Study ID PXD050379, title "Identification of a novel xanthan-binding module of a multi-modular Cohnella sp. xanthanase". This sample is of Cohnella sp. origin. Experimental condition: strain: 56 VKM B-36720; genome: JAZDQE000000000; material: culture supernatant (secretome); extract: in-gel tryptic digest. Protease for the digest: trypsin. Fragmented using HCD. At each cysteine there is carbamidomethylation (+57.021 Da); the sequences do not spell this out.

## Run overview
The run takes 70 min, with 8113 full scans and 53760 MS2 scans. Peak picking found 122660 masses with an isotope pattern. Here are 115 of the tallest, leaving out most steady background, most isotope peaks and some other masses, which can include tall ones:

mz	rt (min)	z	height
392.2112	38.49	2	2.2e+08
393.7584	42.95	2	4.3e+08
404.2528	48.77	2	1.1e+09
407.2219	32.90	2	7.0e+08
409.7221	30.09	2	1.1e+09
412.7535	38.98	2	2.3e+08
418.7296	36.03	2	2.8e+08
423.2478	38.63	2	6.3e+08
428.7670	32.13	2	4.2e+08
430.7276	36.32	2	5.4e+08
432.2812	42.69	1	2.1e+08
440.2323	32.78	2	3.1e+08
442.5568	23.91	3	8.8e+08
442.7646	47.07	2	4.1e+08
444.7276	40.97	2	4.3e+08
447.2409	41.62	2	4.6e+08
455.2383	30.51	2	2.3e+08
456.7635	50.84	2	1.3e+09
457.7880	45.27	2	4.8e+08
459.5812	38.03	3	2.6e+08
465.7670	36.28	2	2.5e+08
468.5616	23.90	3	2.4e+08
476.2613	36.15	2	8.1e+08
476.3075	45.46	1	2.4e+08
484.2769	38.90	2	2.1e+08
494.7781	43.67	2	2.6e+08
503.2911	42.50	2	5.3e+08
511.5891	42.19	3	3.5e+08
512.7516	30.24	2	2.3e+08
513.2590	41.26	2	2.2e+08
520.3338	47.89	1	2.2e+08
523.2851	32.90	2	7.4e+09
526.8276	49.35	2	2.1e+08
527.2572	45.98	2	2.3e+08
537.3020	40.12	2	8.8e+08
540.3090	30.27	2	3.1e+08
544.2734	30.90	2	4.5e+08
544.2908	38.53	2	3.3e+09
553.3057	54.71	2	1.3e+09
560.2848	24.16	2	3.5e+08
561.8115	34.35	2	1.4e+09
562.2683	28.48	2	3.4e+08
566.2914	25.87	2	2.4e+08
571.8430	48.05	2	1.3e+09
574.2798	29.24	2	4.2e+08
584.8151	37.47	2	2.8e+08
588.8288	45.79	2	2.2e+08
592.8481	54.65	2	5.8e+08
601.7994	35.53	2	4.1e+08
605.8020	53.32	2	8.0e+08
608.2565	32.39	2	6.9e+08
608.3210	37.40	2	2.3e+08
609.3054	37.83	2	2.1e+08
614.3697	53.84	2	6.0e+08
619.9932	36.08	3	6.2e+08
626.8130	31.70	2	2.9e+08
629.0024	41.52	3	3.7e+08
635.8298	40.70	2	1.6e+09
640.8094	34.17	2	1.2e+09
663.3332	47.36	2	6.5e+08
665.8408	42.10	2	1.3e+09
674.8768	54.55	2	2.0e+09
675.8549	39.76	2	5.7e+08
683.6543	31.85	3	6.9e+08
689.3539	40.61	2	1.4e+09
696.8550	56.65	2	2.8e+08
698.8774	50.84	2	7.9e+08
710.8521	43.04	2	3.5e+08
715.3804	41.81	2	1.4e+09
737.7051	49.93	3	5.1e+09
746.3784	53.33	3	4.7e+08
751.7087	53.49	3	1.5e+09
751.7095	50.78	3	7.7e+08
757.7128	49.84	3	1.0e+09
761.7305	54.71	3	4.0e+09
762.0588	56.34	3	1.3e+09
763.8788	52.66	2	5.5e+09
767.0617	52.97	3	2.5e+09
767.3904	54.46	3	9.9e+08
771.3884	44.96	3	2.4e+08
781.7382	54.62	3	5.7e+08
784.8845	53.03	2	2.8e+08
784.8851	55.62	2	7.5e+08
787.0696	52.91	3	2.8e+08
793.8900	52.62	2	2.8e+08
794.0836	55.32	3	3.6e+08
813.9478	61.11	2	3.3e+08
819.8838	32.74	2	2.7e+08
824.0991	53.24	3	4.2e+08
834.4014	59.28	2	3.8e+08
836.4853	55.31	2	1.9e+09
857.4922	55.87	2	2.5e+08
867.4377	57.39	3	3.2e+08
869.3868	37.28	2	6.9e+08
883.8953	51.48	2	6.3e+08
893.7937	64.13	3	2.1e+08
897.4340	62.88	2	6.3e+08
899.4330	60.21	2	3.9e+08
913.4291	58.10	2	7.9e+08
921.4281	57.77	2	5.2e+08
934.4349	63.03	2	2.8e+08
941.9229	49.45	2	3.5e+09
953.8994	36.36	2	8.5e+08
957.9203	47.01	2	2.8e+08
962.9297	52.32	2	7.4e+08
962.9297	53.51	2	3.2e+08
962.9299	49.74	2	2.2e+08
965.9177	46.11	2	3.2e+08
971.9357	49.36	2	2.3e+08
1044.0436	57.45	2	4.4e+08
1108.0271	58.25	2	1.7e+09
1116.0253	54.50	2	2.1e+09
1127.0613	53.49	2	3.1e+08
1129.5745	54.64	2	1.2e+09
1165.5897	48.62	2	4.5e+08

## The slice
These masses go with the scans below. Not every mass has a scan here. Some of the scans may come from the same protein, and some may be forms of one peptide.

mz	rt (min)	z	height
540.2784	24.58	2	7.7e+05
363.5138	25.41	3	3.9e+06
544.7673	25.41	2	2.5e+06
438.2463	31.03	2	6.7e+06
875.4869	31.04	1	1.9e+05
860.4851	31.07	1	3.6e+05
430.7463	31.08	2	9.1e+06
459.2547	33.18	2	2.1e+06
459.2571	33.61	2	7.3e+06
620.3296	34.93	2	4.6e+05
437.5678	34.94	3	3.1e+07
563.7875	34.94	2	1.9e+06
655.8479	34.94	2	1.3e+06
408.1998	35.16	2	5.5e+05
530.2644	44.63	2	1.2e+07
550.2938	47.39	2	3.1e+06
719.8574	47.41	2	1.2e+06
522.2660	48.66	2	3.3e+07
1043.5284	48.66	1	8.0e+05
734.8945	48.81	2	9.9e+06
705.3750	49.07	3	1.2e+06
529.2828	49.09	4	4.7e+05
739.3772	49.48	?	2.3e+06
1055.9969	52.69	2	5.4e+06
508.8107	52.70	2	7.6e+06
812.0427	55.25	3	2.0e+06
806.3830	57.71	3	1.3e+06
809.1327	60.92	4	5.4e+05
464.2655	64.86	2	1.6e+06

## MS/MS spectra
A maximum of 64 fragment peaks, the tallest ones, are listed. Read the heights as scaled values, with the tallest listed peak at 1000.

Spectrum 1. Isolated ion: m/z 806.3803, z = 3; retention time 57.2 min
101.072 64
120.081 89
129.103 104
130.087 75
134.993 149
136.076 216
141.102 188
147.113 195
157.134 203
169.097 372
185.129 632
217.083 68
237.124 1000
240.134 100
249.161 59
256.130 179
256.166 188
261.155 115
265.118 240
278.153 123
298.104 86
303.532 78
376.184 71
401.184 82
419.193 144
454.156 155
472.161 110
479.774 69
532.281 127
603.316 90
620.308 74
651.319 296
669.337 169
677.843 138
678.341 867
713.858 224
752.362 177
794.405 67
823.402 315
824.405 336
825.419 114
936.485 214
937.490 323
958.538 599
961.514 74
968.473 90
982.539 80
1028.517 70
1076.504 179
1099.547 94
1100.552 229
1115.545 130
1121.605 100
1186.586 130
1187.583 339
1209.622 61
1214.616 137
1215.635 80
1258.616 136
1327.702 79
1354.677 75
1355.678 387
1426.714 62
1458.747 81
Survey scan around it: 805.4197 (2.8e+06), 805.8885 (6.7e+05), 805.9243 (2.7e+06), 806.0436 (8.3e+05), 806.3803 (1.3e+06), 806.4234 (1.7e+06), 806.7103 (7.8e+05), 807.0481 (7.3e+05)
Ion assignments:
Q immonium	101.072
F immonium	120.081
y1-18	129.103
y1-17	130.087
Y immonium	136.076
y1	147.113
a2	237.124
y3	261.155
b2	265.118
y4	376.184
y6	620.308
y18^2+	968.473
y10	1028.517
y20^2+	1076.504
y11	1115.545
y12	1214.616
y13	1327.702
y14	1458.747
Peptide call: TYSESDFQMIVSGHTLLMDGGK picked at isotope +1 [99%]

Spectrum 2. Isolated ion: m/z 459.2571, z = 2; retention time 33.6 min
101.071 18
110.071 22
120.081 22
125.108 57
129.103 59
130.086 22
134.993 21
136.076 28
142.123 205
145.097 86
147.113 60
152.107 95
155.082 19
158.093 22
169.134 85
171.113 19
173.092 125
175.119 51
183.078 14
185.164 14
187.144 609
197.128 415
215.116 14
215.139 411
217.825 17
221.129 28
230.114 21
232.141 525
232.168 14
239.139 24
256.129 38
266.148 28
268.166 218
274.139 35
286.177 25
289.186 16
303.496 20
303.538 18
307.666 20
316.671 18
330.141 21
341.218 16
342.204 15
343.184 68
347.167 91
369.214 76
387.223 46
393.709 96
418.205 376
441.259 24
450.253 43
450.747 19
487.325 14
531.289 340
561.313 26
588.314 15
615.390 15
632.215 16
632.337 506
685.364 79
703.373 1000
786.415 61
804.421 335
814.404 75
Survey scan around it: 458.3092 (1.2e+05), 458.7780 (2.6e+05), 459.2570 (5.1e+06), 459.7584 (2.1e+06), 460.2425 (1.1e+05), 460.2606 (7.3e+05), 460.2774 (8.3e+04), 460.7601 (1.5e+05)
Ion assignments:
internal TA-28	145.097
internal TA-18	155.082
y1-17	158.093
internal TA	173.092
y1	175.119
a2	187.144
b2-18	197.128
y2-17	215.116
b2	215.139
y2	232.141
internal TAT-18	256.129
y5^2+	266.148
b3-18	268.166
internal TAT	274.139
b3	286.177
y6-18^2+	307.666
y6^2+	316.671
y3-17	330.141
y7-18^2+	343.184
y3	347.167
b4-18	369.214
b4	387.223
y8-18^2+	393.709
y4	418.205
precursor-18^2+	450.253
precursor-17^2+	450.747
y5	531.289
y6	632.337
y7-18	685.364
y7	703.373
y8-18	786.415
y8	804.421
Peptide call: LTATLADGR [99%]

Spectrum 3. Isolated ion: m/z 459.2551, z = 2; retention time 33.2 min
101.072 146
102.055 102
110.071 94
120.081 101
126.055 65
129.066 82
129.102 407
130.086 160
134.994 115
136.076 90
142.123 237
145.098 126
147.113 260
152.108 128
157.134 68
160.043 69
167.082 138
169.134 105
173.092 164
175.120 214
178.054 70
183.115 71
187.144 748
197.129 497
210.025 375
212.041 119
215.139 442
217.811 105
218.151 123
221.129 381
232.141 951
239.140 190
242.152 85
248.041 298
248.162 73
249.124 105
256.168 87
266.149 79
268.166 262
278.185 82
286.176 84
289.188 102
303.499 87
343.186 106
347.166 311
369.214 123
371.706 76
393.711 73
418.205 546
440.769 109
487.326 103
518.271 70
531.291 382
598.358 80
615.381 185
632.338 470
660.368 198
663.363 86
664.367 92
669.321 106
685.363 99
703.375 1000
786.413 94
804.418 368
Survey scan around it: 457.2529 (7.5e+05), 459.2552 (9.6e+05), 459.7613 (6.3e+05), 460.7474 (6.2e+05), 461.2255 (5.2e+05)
The same precursor as scan 2 and at about the same time. Recurring here: scan 2's y2, y3, y4, y5, y5^2+, y6, y7 and y8.
Ion assignments:
internal TA-28	145.098
internal TA	173.092
y1	175.120
a2	187.144
b2-18	197.129
b2	215.139
y2	232.141
y5^2+	266.149
b3-18	268.166
b3	286.176
y7-18^2+	343.186
y3	347.166
b4-18	369.214
y8-18^2+	393.711
y4	418.205
y5	531.291
y6	632.338
y7-18	685.363
y7	703.375
y8-18	786.413
y8	804.418
Peptide call: LTATLADGR [99%]

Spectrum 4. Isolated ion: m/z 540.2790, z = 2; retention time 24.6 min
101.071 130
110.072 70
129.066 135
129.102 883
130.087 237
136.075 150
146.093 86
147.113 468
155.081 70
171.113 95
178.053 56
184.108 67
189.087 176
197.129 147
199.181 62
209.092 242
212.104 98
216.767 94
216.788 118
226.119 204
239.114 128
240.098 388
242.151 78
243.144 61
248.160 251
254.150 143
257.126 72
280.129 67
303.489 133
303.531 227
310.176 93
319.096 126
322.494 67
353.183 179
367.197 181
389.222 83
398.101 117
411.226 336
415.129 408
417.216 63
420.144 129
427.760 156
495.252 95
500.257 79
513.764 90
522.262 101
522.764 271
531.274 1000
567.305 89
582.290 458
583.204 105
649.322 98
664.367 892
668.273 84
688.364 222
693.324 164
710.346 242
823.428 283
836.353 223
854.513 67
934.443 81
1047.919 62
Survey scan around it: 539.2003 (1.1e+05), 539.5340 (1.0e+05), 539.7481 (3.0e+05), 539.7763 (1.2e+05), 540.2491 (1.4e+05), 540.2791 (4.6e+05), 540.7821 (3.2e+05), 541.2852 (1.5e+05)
Ion assignments:
a1	101.071
y1-18	129.102
y1-17	130.087
Y immonium	136.075
y1	147.113
b2-18	239.114
b2-17	240.098
b2	257.126
y2	310.176
b3-17	353.183
y3	367.197
y4	495.252
precursor-18^2+	531.274
y5	582.290
y6-17	693.324
y6	710.346
y7	823.428
Peptide call: QQLQSQGYK [99%]

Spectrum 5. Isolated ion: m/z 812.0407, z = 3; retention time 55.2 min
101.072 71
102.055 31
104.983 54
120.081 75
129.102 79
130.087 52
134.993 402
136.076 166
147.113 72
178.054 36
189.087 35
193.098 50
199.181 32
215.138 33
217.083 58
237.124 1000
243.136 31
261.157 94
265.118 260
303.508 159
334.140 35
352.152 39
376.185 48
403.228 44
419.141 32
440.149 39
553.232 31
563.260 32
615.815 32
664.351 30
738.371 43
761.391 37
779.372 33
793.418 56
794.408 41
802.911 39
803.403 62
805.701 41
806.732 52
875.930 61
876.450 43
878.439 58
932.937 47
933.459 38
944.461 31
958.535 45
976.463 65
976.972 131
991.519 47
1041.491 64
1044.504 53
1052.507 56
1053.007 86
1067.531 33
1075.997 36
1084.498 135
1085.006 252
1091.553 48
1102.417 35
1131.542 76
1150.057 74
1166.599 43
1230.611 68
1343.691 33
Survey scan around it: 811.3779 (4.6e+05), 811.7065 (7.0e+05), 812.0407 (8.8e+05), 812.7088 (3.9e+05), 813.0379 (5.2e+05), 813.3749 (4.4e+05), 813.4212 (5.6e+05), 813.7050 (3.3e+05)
Ion assignments:
E immonium	102.055
F immonium	120.081
y1-18	129.102
y1-17	130.087
Y immonium	136.076
y1	147.113
internal SE-28	189.087
internal TL	215.138
internal SE	217.083
a2	237.124
y3	261.157
b2	265.118
b3-18	334.140
b3	352.152
y4	376.185
internal SESD	419.141
y12^2+	615.815
precursor-18^3+	805.701
y16^2+	875.930
y17^2+	933.459
y18^2+	976.972
y19^2+	1041.491
y10	1044.504
y20-64^2+	1053.007
y20-18^2+	1075.997
y20^2+	1085.006
y11	1131.542
y12	1230.611
y13	1343.691
Peptide call: TYSESDFQ[Deamidated]MIVSGHTLLM[Oxidation]DGGK picked at isotope +1 [50%]; alternatively TYSESDFQMIVSGHTLLM[Oxidation]DGGK picked at isotope +2 [35%]

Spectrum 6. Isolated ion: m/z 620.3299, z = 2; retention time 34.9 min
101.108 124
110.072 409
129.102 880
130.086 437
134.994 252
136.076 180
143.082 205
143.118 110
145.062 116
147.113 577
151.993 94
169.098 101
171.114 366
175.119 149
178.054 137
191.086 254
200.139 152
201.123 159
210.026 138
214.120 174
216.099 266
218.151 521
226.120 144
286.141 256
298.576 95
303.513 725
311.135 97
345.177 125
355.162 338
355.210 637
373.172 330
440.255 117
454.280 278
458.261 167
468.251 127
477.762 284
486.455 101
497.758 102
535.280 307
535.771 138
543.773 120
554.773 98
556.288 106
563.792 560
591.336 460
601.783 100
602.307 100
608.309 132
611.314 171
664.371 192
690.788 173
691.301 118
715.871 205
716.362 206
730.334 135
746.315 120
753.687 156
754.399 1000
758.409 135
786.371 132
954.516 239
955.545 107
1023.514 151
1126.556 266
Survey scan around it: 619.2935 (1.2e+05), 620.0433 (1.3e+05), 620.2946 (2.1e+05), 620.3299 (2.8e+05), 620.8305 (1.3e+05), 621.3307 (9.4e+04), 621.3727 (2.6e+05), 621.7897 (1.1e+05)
Ion assignments:
K immonium	101.108
H immonium	110.072
y1-18	129.102
y1-17	130.086
Y immonium	136.076
a2	143.118
y1	147.113
b2	171.114
y2-18	200.139
y2-17	201.123
y2	218.151
b3	286.141
a4	345.177
b4-18	355.162
y3	355.210
b4	373.172
y4	454.280
b5-18	468.251
y8^2+	477.762
y9^2+	535.280
y10-18^2+	554.773
y10^2+	563.792
y5	591.336
precursor-18^2+	611.314
y6	754.399
b7	786.371
y8	954.516
y10	1126.556
Peptide call: LGDSIYHVHAK [99%]

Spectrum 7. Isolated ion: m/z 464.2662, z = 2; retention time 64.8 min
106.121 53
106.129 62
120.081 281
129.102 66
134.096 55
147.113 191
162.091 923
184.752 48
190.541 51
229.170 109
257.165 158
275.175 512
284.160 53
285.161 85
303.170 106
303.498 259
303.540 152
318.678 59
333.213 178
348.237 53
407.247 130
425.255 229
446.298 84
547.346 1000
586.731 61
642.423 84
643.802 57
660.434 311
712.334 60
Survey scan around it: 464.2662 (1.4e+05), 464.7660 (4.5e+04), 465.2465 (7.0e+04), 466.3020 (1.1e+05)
Ion assignments: none made
Peptide call: no reliable match

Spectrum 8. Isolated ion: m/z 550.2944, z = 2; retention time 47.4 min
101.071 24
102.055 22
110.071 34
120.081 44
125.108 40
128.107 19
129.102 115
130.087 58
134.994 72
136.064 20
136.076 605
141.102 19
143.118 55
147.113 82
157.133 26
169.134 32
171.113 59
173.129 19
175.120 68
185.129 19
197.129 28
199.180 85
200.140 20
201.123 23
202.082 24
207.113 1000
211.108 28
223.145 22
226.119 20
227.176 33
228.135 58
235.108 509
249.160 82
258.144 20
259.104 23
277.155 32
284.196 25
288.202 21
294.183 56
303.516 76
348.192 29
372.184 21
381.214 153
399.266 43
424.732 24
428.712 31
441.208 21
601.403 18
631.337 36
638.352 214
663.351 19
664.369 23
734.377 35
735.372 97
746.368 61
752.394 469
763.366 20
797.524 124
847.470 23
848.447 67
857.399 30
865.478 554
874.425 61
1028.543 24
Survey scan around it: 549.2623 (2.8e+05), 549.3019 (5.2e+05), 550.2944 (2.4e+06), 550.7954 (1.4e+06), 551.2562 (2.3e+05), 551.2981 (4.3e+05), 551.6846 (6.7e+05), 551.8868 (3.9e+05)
Ion assignments:
F immonium	120.081
y1-18	129.102
y1-17	130.087
Y immonium	136.076
internal GL-28	143.118
y1	147.113
internal GL	171.113
internal LS-28	173.129
internal LN-28	200.140
internal LS	201.123
internal NS	202.082
a2	207.113
internal LN	228.135
b2	235.108
internal SGL	258.144
internal NSG	259.104
y2-17	277.155
y2	294.183
b3	348.192
y3	381.214
y8-17^2+	424.732
y6	638.352
y7-17	735.372
y7	752.394
y8-18	847.470
y8-17	848.447
y8	865.478
y9	1028.543
Peptide call: AYLNSGLSFK [99%]

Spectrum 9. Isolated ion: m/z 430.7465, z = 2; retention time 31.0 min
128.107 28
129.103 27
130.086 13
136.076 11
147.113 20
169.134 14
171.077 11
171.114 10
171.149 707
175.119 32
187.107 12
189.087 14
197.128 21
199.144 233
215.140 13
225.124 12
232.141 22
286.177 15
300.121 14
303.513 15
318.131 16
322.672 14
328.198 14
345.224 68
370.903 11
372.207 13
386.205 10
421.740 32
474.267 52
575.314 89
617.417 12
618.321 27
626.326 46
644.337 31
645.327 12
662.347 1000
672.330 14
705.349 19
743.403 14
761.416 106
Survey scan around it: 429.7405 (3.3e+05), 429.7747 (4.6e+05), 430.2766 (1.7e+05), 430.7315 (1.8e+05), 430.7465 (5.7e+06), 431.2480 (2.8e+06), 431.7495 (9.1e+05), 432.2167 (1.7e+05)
Ion assignments:
internal ST-18	171.077
internal LG	171.114
a2	171.149
y1	175.119
internal VS	187.107
internal ST	189.087
b2	199.144
y2	232.141
b3	286.177
internal STE-18	300.121
internal STE	318.131
y6-18^2+	322.672
y3-17	328.198
y3	345.224
y7-18^2+	372.207
precursor-18^2+	421.740
y4	474.267
y5	575.314
y6-18	644.337
y6-17	645.327
y6	662.347
y7-18	743.403
y7	761.416
Peptide call: VVSTELGR [99%]

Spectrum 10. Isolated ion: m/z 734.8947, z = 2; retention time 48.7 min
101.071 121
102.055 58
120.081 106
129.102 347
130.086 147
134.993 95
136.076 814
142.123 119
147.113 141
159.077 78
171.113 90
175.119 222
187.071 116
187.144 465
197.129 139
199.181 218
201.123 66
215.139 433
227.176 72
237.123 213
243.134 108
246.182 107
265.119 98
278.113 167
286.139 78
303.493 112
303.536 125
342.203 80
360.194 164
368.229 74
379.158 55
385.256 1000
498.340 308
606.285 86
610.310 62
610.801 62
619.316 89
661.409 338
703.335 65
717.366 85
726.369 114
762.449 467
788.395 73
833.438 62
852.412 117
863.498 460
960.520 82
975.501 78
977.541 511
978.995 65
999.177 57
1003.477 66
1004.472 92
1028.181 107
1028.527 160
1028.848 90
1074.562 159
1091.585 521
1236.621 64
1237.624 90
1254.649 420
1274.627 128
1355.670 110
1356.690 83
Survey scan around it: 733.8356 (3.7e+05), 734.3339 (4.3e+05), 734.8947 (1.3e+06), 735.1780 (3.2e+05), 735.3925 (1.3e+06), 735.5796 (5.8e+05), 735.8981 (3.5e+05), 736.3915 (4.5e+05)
Ion assignments:
Y immonium	136.076
y1	175.119
a2	187.144
b2-18	197.129
b2	215.139
internal TY-28	237.123
internal TY	265.119
internal YN	278.113
b3-18	360.194
y3-17	368.229
internal TYN	379.158
y3	385.256
y4	498.340
b5	606.285
y10-17^2+	619.316
y5	661.409
y6	762.449
y7	863.498
y8-17	960.520
y8	977.541
y9-17	1074.562
y9	1091.585
y10-17	1237.624
y10	1254.649
Peptide call: ITYNNTTYLPIR [99%]

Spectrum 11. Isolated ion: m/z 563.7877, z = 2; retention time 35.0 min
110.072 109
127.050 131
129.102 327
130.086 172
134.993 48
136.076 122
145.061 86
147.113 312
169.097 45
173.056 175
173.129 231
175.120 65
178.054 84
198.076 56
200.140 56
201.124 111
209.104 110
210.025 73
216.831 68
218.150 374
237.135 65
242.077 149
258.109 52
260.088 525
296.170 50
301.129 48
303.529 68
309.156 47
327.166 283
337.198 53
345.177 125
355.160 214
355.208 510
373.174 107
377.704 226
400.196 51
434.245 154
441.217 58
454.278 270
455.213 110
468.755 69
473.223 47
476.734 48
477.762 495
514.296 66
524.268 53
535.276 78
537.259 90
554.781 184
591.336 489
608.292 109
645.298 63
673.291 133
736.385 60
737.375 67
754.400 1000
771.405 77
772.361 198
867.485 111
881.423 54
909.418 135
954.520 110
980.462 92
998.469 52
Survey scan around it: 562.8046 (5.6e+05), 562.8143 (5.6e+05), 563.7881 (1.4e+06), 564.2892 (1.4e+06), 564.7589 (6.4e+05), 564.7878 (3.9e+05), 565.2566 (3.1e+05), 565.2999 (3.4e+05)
Compared with scan 6, this peptide measures about 113.08 Da lighter. The two peak together, so the shorter may have broken off the longer in the ion source. Shared peaks include that scan's y2, y3, y4, y5, y6, y8, y8^2+ and y9^2+. Moved by the same mass: scan 6's b3 to 173.056 (b2 here), b4 to 260.088 (b3 here), b7 to 673.291 (b6 here).
Ion assignments:
H immonium	110.072
y1-18	129.102
y1-17	130.086
Y immonium	136.076
a2	145.061
y1	147.113
b2	173.056
y2-18	200.140
y2-17	201.124
internal HA	209.104
y2	218.150
internal HV	237.135
b3-18	242.077
b3	260.088
y5^2+	296.170
internal YH	301.129
y3-18	337.198
a4	345.177
b4-18	355.160
y3	355.208
b4	373.174
y6^2+	377.704
internal YHV	400.196
y7^2+	434.245
y4	454.278
b8^2+	455.213
y8-18^2+	468.755
y8^2+	477.762
y9^2+	535.276
internal YHVH	537.259
precursor-18^2+	554.781
y5	591.336
a6	645.298
b6	673.291
y6-17	737.375
y6	754.400
b7	772.361
y7	867.485
a8	881.423
b8	909.418
y8	954.520
b9	980.462
Peptide call: GDSIYHVHAK [99%]

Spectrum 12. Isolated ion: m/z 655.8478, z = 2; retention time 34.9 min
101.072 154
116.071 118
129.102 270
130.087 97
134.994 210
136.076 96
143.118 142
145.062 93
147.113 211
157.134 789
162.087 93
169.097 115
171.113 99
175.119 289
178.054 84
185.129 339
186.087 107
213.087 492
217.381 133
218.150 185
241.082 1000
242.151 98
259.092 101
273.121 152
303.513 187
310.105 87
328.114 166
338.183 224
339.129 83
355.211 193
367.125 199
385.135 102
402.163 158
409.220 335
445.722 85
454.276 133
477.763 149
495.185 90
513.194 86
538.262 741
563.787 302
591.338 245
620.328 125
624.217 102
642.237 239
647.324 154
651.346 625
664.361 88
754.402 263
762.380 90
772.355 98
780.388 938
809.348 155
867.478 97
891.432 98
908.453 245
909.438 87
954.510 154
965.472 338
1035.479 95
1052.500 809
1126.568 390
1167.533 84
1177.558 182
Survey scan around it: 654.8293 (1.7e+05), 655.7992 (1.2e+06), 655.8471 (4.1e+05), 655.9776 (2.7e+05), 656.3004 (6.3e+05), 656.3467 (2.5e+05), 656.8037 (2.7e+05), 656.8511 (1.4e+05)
Compared with scan 6, this peptide measures about 71.04 Da heavier. The two peak together, so the shorter may have broken off the longer in the ion source. The peaks in common include that scan's y3, y4, y5, y6, y8, y8^2+, y10 and y10^2+. Moved by the same mass: that scan's b2 to 242.151 (b3 here).
Ion assignments:
y1-18	129.102
y1-17	130.087
Y immonium	136.076
y1	147.113
a2	157.134
b2	185.129
y2	218.150
b3	242.151
y3-17	338.183
y3	355.211
y4	454.276
y8^2+	477.763
y10^2+	563.787
y5	591.338
y11^2+	620.328
y6	754.402
y7	867.478
y8	954.510
y10	1126.568
Peptide call: ALGDSIYHVHAK [99%]

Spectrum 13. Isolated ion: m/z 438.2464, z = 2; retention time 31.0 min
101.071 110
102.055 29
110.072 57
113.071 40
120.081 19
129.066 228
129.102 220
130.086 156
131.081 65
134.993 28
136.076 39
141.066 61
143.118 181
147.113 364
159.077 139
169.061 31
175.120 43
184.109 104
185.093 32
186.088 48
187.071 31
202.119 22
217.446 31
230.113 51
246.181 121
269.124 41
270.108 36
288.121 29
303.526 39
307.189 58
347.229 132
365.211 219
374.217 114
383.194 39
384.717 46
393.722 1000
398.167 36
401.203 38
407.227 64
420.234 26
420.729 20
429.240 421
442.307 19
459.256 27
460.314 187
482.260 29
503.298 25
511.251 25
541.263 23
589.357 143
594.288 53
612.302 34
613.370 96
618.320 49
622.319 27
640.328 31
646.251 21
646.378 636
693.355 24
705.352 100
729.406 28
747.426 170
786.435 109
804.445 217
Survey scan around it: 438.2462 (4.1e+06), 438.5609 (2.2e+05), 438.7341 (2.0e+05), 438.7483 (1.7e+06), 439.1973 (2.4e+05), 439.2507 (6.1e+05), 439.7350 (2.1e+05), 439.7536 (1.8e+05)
Ion assignments:
a2	101.071
E immonium	102.055
b2	129.066
y1-18	129.102
y1-17	130.086
internal GT-28	131.081
internal GT-18	141.066
y1	147.113
internal GT	159.077
internal GE-18	169.061
internal GE	187.071
a3	202.119
b3	230.113
y2	246.181
b4-18	269.124
internal TGE-18	270.108
internal TGE	288.121
y3	347.229
y7-18^2+	365.211
y7^2+	374.217
y8-18^2+	393.722
b5-18	398.167
internal TGEL	401.203
precursor-18^2+	429.240
y4-18	442.307
y4	460.314
b6-18	511.251
y5	589.357
b7-18	612.302
y6	646.378
y7	747.426
y8-18	786.435
y8	804.445
Peptide call: AGTGELTVK [99%]

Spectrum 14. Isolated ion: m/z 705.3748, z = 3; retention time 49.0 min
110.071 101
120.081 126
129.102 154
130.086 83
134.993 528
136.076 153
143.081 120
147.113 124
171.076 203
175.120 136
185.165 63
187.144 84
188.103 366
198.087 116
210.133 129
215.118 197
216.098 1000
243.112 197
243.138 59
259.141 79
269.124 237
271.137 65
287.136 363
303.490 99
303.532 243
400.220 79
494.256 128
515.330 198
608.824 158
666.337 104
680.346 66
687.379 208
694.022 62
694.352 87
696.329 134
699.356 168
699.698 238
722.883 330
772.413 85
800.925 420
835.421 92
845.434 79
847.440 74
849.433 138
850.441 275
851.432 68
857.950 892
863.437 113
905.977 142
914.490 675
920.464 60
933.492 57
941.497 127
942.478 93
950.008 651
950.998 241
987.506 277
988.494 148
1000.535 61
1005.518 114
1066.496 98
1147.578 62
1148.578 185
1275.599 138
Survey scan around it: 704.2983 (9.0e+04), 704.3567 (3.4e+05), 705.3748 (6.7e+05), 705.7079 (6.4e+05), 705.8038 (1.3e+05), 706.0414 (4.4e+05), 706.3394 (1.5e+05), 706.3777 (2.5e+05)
Ion assignments:
H immonium	110.071
Y immonium	136.076
y1	175.120
a2	188.103
b2-18	198.087
b2	216.098
a3	259.141
b3-18	269.124
b3	287.136
b4	400.220
y8^2+	494.256
y4	515.330
y10^2+	608.824
y11^2+	666.337
y6	687.379
precursor-17^3+	699.698
y12^2+	722.883
y13^2+	772.413
y14^2+	800.925
y15-17^2+	849.433
y7	850.441
y15^2+	857.950
y16-17^2+	905.977
y16^2+	914.490
y17-17^2+	941.497
y17^2+	950.008
y8	987.506
y18^2+	1000.535
Peptide call: NTALNGVLDTKHYGDILNR [99%]

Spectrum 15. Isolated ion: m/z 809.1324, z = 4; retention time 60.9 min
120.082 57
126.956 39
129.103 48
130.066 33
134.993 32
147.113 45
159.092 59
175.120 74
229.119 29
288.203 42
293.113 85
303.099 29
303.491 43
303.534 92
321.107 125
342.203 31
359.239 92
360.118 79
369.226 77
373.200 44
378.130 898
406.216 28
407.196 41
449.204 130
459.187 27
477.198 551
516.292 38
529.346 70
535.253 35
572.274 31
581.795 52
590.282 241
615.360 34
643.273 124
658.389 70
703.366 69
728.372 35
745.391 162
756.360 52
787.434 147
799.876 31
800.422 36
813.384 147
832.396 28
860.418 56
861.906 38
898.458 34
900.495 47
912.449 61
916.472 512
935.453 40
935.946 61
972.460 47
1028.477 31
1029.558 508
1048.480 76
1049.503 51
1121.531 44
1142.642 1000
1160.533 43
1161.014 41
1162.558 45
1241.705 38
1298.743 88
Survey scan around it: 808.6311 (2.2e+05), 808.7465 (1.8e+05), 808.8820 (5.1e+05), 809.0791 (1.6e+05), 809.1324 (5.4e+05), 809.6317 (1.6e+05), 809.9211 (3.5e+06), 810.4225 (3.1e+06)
Ion assignments:
F immonium	120.082
y1-18	129.103
y1	147.113
W immonium	159.092
y6^2+	373.200
y3	406.216
b8^2+	407.196
y4	535.253
b6	643.273
y6-17	728.372
y6	745.391
b7	756.360
b8	813.384
y7	860.418
b16^2+	861.906
b9	912.449
b17^2+	935.453
y16^2+	972.460
b18^2+	1028.477
y9	1048.480
y19^2+	1160.533
Peptide call: REAGDNIGVNFDPSHLFWQGMDPIECVK picked at isotope +2 [95%]

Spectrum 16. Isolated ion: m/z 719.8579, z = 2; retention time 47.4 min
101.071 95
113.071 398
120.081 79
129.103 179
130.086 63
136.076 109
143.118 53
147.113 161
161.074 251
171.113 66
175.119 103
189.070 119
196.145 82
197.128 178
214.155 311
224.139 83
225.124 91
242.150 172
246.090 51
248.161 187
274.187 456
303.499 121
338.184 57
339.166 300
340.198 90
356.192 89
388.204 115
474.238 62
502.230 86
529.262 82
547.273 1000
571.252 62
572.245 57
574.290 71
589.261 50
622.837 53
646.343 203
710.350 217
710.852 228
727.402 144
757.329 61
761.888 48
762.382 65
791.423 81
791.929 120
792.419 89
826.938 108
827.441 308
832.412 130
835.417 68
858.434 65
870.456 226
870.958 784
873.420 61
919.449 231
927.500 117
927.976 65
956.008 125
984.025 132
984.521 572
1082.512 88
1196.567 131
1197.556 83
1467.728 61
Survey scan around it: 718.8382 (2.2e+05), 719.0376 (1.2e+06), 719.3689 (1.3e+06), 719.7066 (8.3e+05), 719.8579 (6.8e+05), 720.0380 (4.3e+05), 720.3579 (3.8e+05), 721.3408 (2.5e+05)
Ion assignments:
a1	101.071
y1-18	129.103
y1-17	130.086
Y immonium	136.076
y1	147.113
internal VP	197.128
a2	214.155
b2-18	224.139
b2-17	225.124
b2	242.150
y2	248.161
b3-18	338.184
b3-17	339.166
b3	356.192
b4-17	502.230
y5-18	529.262
y5	547.273
b5-17	589.261
y6	646.343
precursor-18^2+	710.350
precursor-17^2+	710.852
y7	832.412
b7-18	873.420
y8	919.449
y9	1082.512
y10	1196.567
Peptide call: QINYSWVPSDTK picked at isotope +1 [99%]

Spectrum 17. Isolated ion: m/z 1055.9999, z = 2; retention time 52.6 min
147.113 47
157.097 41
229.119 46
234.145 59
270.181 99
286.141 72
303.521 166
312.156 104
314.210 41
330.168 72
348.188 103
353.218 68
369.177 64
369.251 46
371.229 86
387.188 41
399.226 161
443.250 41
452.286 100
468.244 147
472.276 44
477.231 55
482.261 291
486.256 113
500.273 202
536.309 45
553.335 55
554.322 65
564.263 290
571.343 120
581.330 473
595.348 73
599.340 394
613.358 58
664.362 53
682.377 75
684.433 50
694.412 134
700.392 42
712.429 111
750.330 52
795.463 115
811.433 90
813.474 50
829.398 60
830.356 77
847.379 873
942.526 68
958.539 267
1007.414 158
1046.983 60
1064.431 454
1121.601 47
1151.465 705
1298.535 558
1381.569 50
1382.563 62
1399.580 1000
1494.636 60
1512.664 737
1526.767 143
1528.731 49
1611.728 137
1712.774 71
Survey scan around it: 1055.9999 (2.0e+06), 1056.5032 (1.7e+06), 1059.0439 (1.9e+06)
Ion assignments: none made
Peptide call: no reliable match

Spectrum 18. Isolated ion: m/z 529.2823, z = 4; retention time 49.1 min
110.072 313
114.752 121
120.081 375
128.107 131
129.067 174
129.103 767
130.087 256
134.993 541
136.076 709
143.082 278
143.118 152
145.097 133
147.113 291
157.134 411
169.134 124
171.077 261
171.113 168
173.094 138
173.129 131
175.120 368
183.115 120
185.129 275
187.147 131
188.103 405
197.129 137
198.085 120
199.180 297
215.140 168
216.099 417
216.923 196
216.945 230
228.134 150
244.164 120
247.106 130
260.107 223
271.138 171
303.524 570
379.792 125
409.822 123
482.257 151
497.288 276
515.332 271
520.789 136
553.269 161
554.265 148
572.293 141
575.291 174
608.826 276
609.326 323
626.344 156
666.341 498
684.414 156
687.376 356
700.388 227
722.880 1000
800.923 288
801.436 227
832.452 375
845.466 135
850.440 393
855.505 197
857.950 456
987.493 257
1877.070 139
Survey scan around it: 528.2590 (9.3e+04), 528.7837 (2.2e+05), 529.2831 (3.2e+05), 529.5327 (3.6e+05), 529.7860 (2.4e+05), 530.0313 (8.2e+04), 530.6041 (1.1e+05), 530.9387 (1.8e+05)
Same neutral mass as scan 14, at another charge and at about the same time. The peaks in common include scan 14's y6, y7, y8, y10^2+, y11^2+, y12^2+, y14^2+ and y15^2+.
Ion assignments:
H immonium	110.072
Y immonium	136.076
internal TA-28	145.097
internal AL-28	157.134
internal TA	173.094
y1	175.120
internal AL	185.129
a2	188.103
b2-18	198.085
b2	216.099
internal LN	228.134
y12^3+	482.257
y4	515.332
b6-18	553.269
b6-17	554.265
y15^3+	572.293
y10^2+	608.826
b17^3+	609.326
y11^2+	666.341
y6	687.376
y12^2+	722.880
y14^2+	800.923
y7	850.440
y15^2+	857.950
y8	987.493
Peptide call: NTALNGVLDTKHYGDILNR [99%]

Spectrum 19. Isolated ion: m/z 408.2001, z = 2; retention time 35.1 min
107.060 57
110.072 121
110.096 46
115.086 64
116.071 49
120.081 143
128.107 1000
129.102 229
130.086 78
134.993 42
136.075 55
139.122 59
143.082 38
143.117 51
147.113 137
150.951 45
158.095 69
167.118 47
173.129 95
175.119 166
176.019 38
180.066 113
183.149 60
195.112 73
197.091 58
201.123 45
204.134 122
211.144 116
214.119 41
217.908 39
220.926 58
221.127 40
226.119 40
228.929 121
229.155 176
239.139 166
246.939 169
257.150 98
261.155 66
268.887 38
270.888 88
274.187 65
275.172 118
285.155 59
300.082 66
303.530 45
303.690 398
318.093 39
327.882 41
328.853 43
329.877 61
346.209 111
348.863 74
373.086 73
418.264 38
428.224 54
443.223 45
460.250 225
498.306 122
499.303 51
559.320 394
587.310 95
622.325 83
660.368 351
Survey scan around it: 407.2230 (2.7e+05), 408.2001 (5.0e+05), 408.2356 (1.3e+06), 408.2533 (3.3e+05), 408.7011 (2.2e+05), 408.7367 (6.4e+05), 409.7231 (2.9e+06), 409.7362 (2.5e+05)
Ion assignments: none made
Peptide call: no peptide assigned

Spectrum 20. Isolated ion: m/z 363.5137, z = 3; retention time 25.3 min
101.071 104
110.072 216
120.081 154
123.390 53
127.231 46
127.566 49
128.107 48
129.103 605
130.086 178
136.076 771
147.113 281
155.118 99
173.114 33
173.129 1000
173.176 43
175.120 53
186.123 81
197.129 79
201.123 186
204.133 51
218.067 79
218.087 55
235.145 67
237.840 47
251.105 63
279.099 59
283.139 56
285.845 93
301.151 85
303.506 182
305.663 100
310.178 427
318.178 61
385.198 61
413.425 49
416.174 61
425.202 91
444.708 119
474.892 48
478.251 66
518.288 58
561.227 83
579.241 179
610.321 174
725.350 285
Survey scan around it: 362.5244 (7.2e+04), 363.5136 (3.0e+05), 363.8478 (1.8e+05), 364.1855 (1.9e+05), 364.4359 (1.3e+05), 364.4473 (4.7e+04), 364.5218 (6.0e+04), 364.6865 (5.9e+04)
Ion assignments:
y1-18	129.103
y1-17	130.086
Y immonium	136.076
y1	147.113
a2	173.129
internal GK	186.123
b2	201.123
internal YD-28	251.105
internal YD	279.099
internal DGK	301.151
y5^2+	305.663
y2	310.178
y3	425.202
y7^2+	444.708
y5	610.321
y6	725.350
Peptide call: TVYDGKDYK [99%]

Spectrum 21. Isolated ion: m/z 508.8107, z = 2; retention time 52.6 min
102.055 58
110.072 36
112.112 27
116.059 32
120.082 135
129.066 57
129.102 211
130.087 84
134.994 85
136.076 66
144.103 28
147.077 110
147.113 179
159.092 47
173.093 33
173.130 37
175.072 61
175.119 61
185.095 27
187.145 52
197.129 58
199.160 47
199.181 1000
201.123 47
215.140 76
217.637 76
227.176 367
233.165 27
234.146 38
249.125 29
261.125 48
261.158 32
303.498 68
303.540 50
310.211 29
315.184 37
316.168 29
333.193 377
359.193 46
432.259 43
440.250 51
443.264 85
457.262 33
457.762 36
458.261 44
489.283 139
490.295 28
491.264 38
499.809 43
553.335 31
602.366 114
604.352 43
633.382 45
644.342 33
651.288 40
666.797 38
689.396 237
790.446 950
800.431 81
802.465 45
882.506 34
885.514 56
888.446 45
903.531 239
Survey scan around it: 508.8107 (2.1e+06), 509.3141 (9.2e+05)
Ion assignments:
y1-18	129.102
y1-17	130.087
y1	147.113
W immonium	159.092
internal SL-28	173.130
internal LT-28	187.145
internal LT-18	197.129
a2	199.181
internal SL	201.123
internal LT	215.140
b2	227.176
b3-18	310.211
y2-18	315.184
y2-17	316.168
y2	333.193
internal TSLG	359.193
y3	432.259
y8-18^2+	443.264
y4	489.283
precursor-18^2+	499.809
y5	602.366
y6	689.396
y7	790.446
y8-18	885.514
y8	903.531
Peptide call: ILTSLGVWK [99%]

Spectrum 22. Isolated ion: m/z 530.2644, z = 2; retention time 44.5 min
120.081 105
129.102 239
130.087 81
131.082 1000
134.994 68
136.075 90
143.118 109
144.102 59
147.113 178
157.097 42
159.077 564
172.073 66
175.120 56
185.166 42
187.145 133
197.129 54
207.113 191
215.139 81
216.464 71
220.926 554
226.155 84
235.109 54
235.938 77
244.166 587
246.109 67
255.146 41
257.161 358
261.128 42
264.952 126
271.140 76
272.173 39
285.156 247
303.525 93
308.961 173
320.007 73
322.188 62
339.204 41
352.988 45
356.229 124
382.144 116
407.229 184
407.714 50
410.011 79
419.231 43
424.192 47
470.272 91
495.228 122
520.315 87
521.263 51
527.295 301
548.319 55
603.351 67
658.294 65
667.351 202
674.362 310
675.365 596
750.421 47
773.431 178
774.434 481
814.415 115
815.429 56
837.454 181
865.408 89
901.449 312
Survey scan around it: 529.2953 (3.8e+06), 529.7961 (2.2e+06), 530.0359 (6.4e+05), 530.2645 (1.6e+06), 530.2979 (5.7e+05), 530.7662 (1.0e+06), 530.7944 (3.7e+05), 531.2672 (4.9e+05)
Ion assignments:
F immonium	120.081
y1-18	129.102
y1-17	130.087
a2	131.082
Y immonium	136.075
y1	147.113
b2	159.077
y2-18	226.155
y2	244.166
b3	246.109
internal SFM[Oxidation]	382.144
y3	407.229
y6^2+	407.714
internal M[Oxidation]LY	424.192
internal SFM[Oxidation]L	495.228
y4	520.315
precursor-18^2+	521.263
y5-64	603.351
y5	667.351
y6-64	750.421
y6	814.415
y7-64	837.454
y7	901.449
Peptide call: SASFM[Oxidation]LYPK [99%]
Probably mixed in: GGGIVFGPTPR/2 at m/z 529.29, with b3 172.073, y1 175.120, y2 272.173, b4 285.156, y4 470.272, y5 527.295, y6 674.362, y7 773.431

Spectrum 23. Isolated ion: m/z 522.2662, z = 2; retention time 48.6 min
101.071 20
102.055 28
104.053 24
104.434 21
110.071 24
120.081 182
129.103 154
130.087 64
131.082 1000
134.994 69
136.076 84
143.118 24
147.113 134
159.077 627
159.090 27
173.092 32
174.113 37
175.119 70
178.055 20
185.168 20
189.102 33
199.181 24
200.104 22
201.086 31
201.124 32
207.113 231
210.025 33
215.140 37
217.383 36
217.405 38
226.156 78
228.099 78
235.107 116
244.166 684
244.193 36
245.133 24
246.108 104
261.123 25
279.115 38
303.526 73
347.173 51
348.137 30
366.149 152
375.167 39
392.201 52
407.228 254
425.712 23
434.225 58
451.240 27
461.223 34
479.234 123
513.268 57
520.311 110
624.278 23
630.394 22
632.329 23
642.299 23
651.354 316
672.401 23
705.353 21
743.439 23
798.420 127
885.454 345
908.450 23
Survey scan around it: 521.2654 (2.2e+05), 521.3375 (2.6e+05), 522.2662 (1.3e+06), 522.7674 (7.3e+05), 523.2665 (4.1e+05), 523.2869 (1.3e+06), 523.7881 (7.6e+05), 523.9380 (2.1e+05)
Relative to scan 22, this peptide measures about 16.00 Da lighter. The peaks in common include that scan's b2, b3, y1, y2, y3 and y4. Shifted by that mass: scan 22's y5 to 651.354, y6 to 798.420, y7 to 885.454.
Ion assignments:
M immonium	104.053
F immonium	120.081
y1-18	129.103
y1-17	130.087
a2	131.082
Y immonium	136.076
y1	147.113
b2	159.077
internal SF-28	207.113
y2-18	226.156
b3-18	228.099
internal SF	235.107
y2	244.166
internal ML	245.133
b3	246.108
internal YP	261.123
internal FM	279.115
internal SFM-18	348.137
internal SFM	366.149
b4-18	375.167
internal FML	392.201
y3	407.228
y7-18^2+	434.225
internal SFML	479.234
y4	520.311
y5	651.354
y6	798.420
y7	885.454
Peptide call: SASFMLYPK [99%]

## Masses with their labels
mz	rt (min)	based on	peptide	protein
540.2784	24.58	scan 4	QQLQSQGYK	Fur family transcriptional regulator (A0ABT6TEZ2)
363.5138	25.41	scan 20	TVYDGKDYK	Copper amine oxidase-like N-terminal domain-containing protein (A0ABT6TRI6)
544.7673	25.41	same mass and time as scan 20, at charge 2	TVYDGKDYK	Copper amine oxidase-like N-terminal domain-containing protein (A0ABT6TRI6)
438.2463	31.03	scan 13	AGTGELTVK	Stalk domain-containing protein (A0ABT6TUD2)
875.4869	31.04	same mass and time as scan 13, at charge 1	AGTGELTVK	Stalk domain-containing protein (A0ABT6TUD2)
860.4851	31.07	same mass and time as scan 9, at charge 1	VVSTELGR	Stalk domain-containing protein (A0ABT6TUD2)
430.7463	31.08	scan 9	VVSTELGR	Stalk domain-containing protein (A0ABT6TUD2)
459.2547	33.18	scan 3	LTATLADGR	Stalk domain-containing protein (A0ABT6TUD2)
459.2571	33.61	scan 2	LTATLADGR	Stalk domain-containing protein (A0ABT6TUD2)
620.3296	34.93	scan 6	LGDSIYHVHAK	Sugar phosphate isomerase/epimerase (A0A3D9KDE8)
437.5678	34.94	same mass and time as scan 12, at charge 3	ALGDSIYHVHAK	Sugar phosphate isomerase/epimerase (A0A3D9KDE8)
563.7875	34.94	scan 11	GDSIYHVHAK	Sugar phosphate isomerase/epimerase (A0A3D9KDE8)
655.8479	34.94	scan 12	ALGDSIYHVHAK	Sugar phosphate isomerase/epimerase (A0A3D9KDE8)
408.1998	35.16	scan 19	unknown	-
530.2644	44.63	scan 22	SASFM[Oxidation]LYPK	Copper amine oxidase-like N-terminal domain-containing protein (A0ABT6TRI6)
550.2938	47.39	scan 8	AYLNSGLSFK	Copper amine oxidase-like N-terminal domain-containing protein (A0ABT6TRI6)
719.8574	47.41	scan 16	QINYSWVPSDTK picked at isotope +1	Stalk domain-containing protein (A0ABT6TUD2)
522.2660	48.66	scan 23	SASFMLYPK	Copper amine oxidase-like N-terminal domain-containing protein (A0ABT6TRI6)
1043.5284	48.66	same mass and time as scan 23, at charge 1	SASFMLYPK	Copper amine oxidase-like N-terminal domain-containing protein (A0ABT6TRI6)
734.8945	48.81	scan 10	ITYNNTTYLPIR	Copper amine oxidase-like N-terminal domain-containing protein (A0ABT6TRI6)
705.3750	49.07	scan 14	NTALNGVLDTKHYGDILNR	Sugar phosphate isomerase/epimerase (A0A3D9KDE8)
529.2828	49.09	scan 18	NTALNGVLDTKHYGDILNR	Sugar phosphate isomerase/epimerase (A0A3D9KDE8)
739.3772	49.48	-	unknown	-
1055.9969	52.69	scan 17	unknown	-
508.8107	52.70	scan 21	ILTSLGVWK	Stalk domain-containing protein (A0ABT6TUD2)
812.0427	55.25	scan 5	TYSESDFQ[Deamidated]MIVSGHTLLM[Oxidation]DGGK picked at isotope +1 (uncertain)	Stalk domain-containing protein (A0ABT6TUD2)
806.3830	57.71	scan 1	TYSESDFQMIVSGHTLLMDGGK picked at isotope +1	Stalk domain-containing protein (A0ABT6TUD2)
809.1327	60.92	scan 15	REAGDNIGVNFDPSHLFWQGMDPIECVK picked at isotope +2	a variant or close relative of Sugar phosphate isomerase/epimerase (A0A3D9KDE8)
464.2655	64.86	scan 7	unknown	-

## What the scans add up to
- Scans 1, 2, 3, 5, 9, 13, 16 and 21: 6 peptides of Stalk domain-containing protein (KB449_35745, A0ABT6TUD2, Cohnella hashimotonis). These scans cover residues 70-81, 305-326, 379-387, 498-506, 546-554 and 881-888 of its 902 residues.
- Scans 6, 11, 12, 14, 15 and 18: 5 peptides of Sugar phosphate isomerase/epimerase (DFP98_10630, A0A3D9KDE8, Cohnella phaseoli) or of its close relatives.
- Scans 8, 10, 20, 22 and 23: 4 peptides of Copper amine oxidase-like N-terminal domain-containing protein (KB449_28645, A0ABT6TRI6, Cohnella hashimotonis). These scans cover residues 36-45, 64-75, 120-128 and 140-148 of its 225 residues.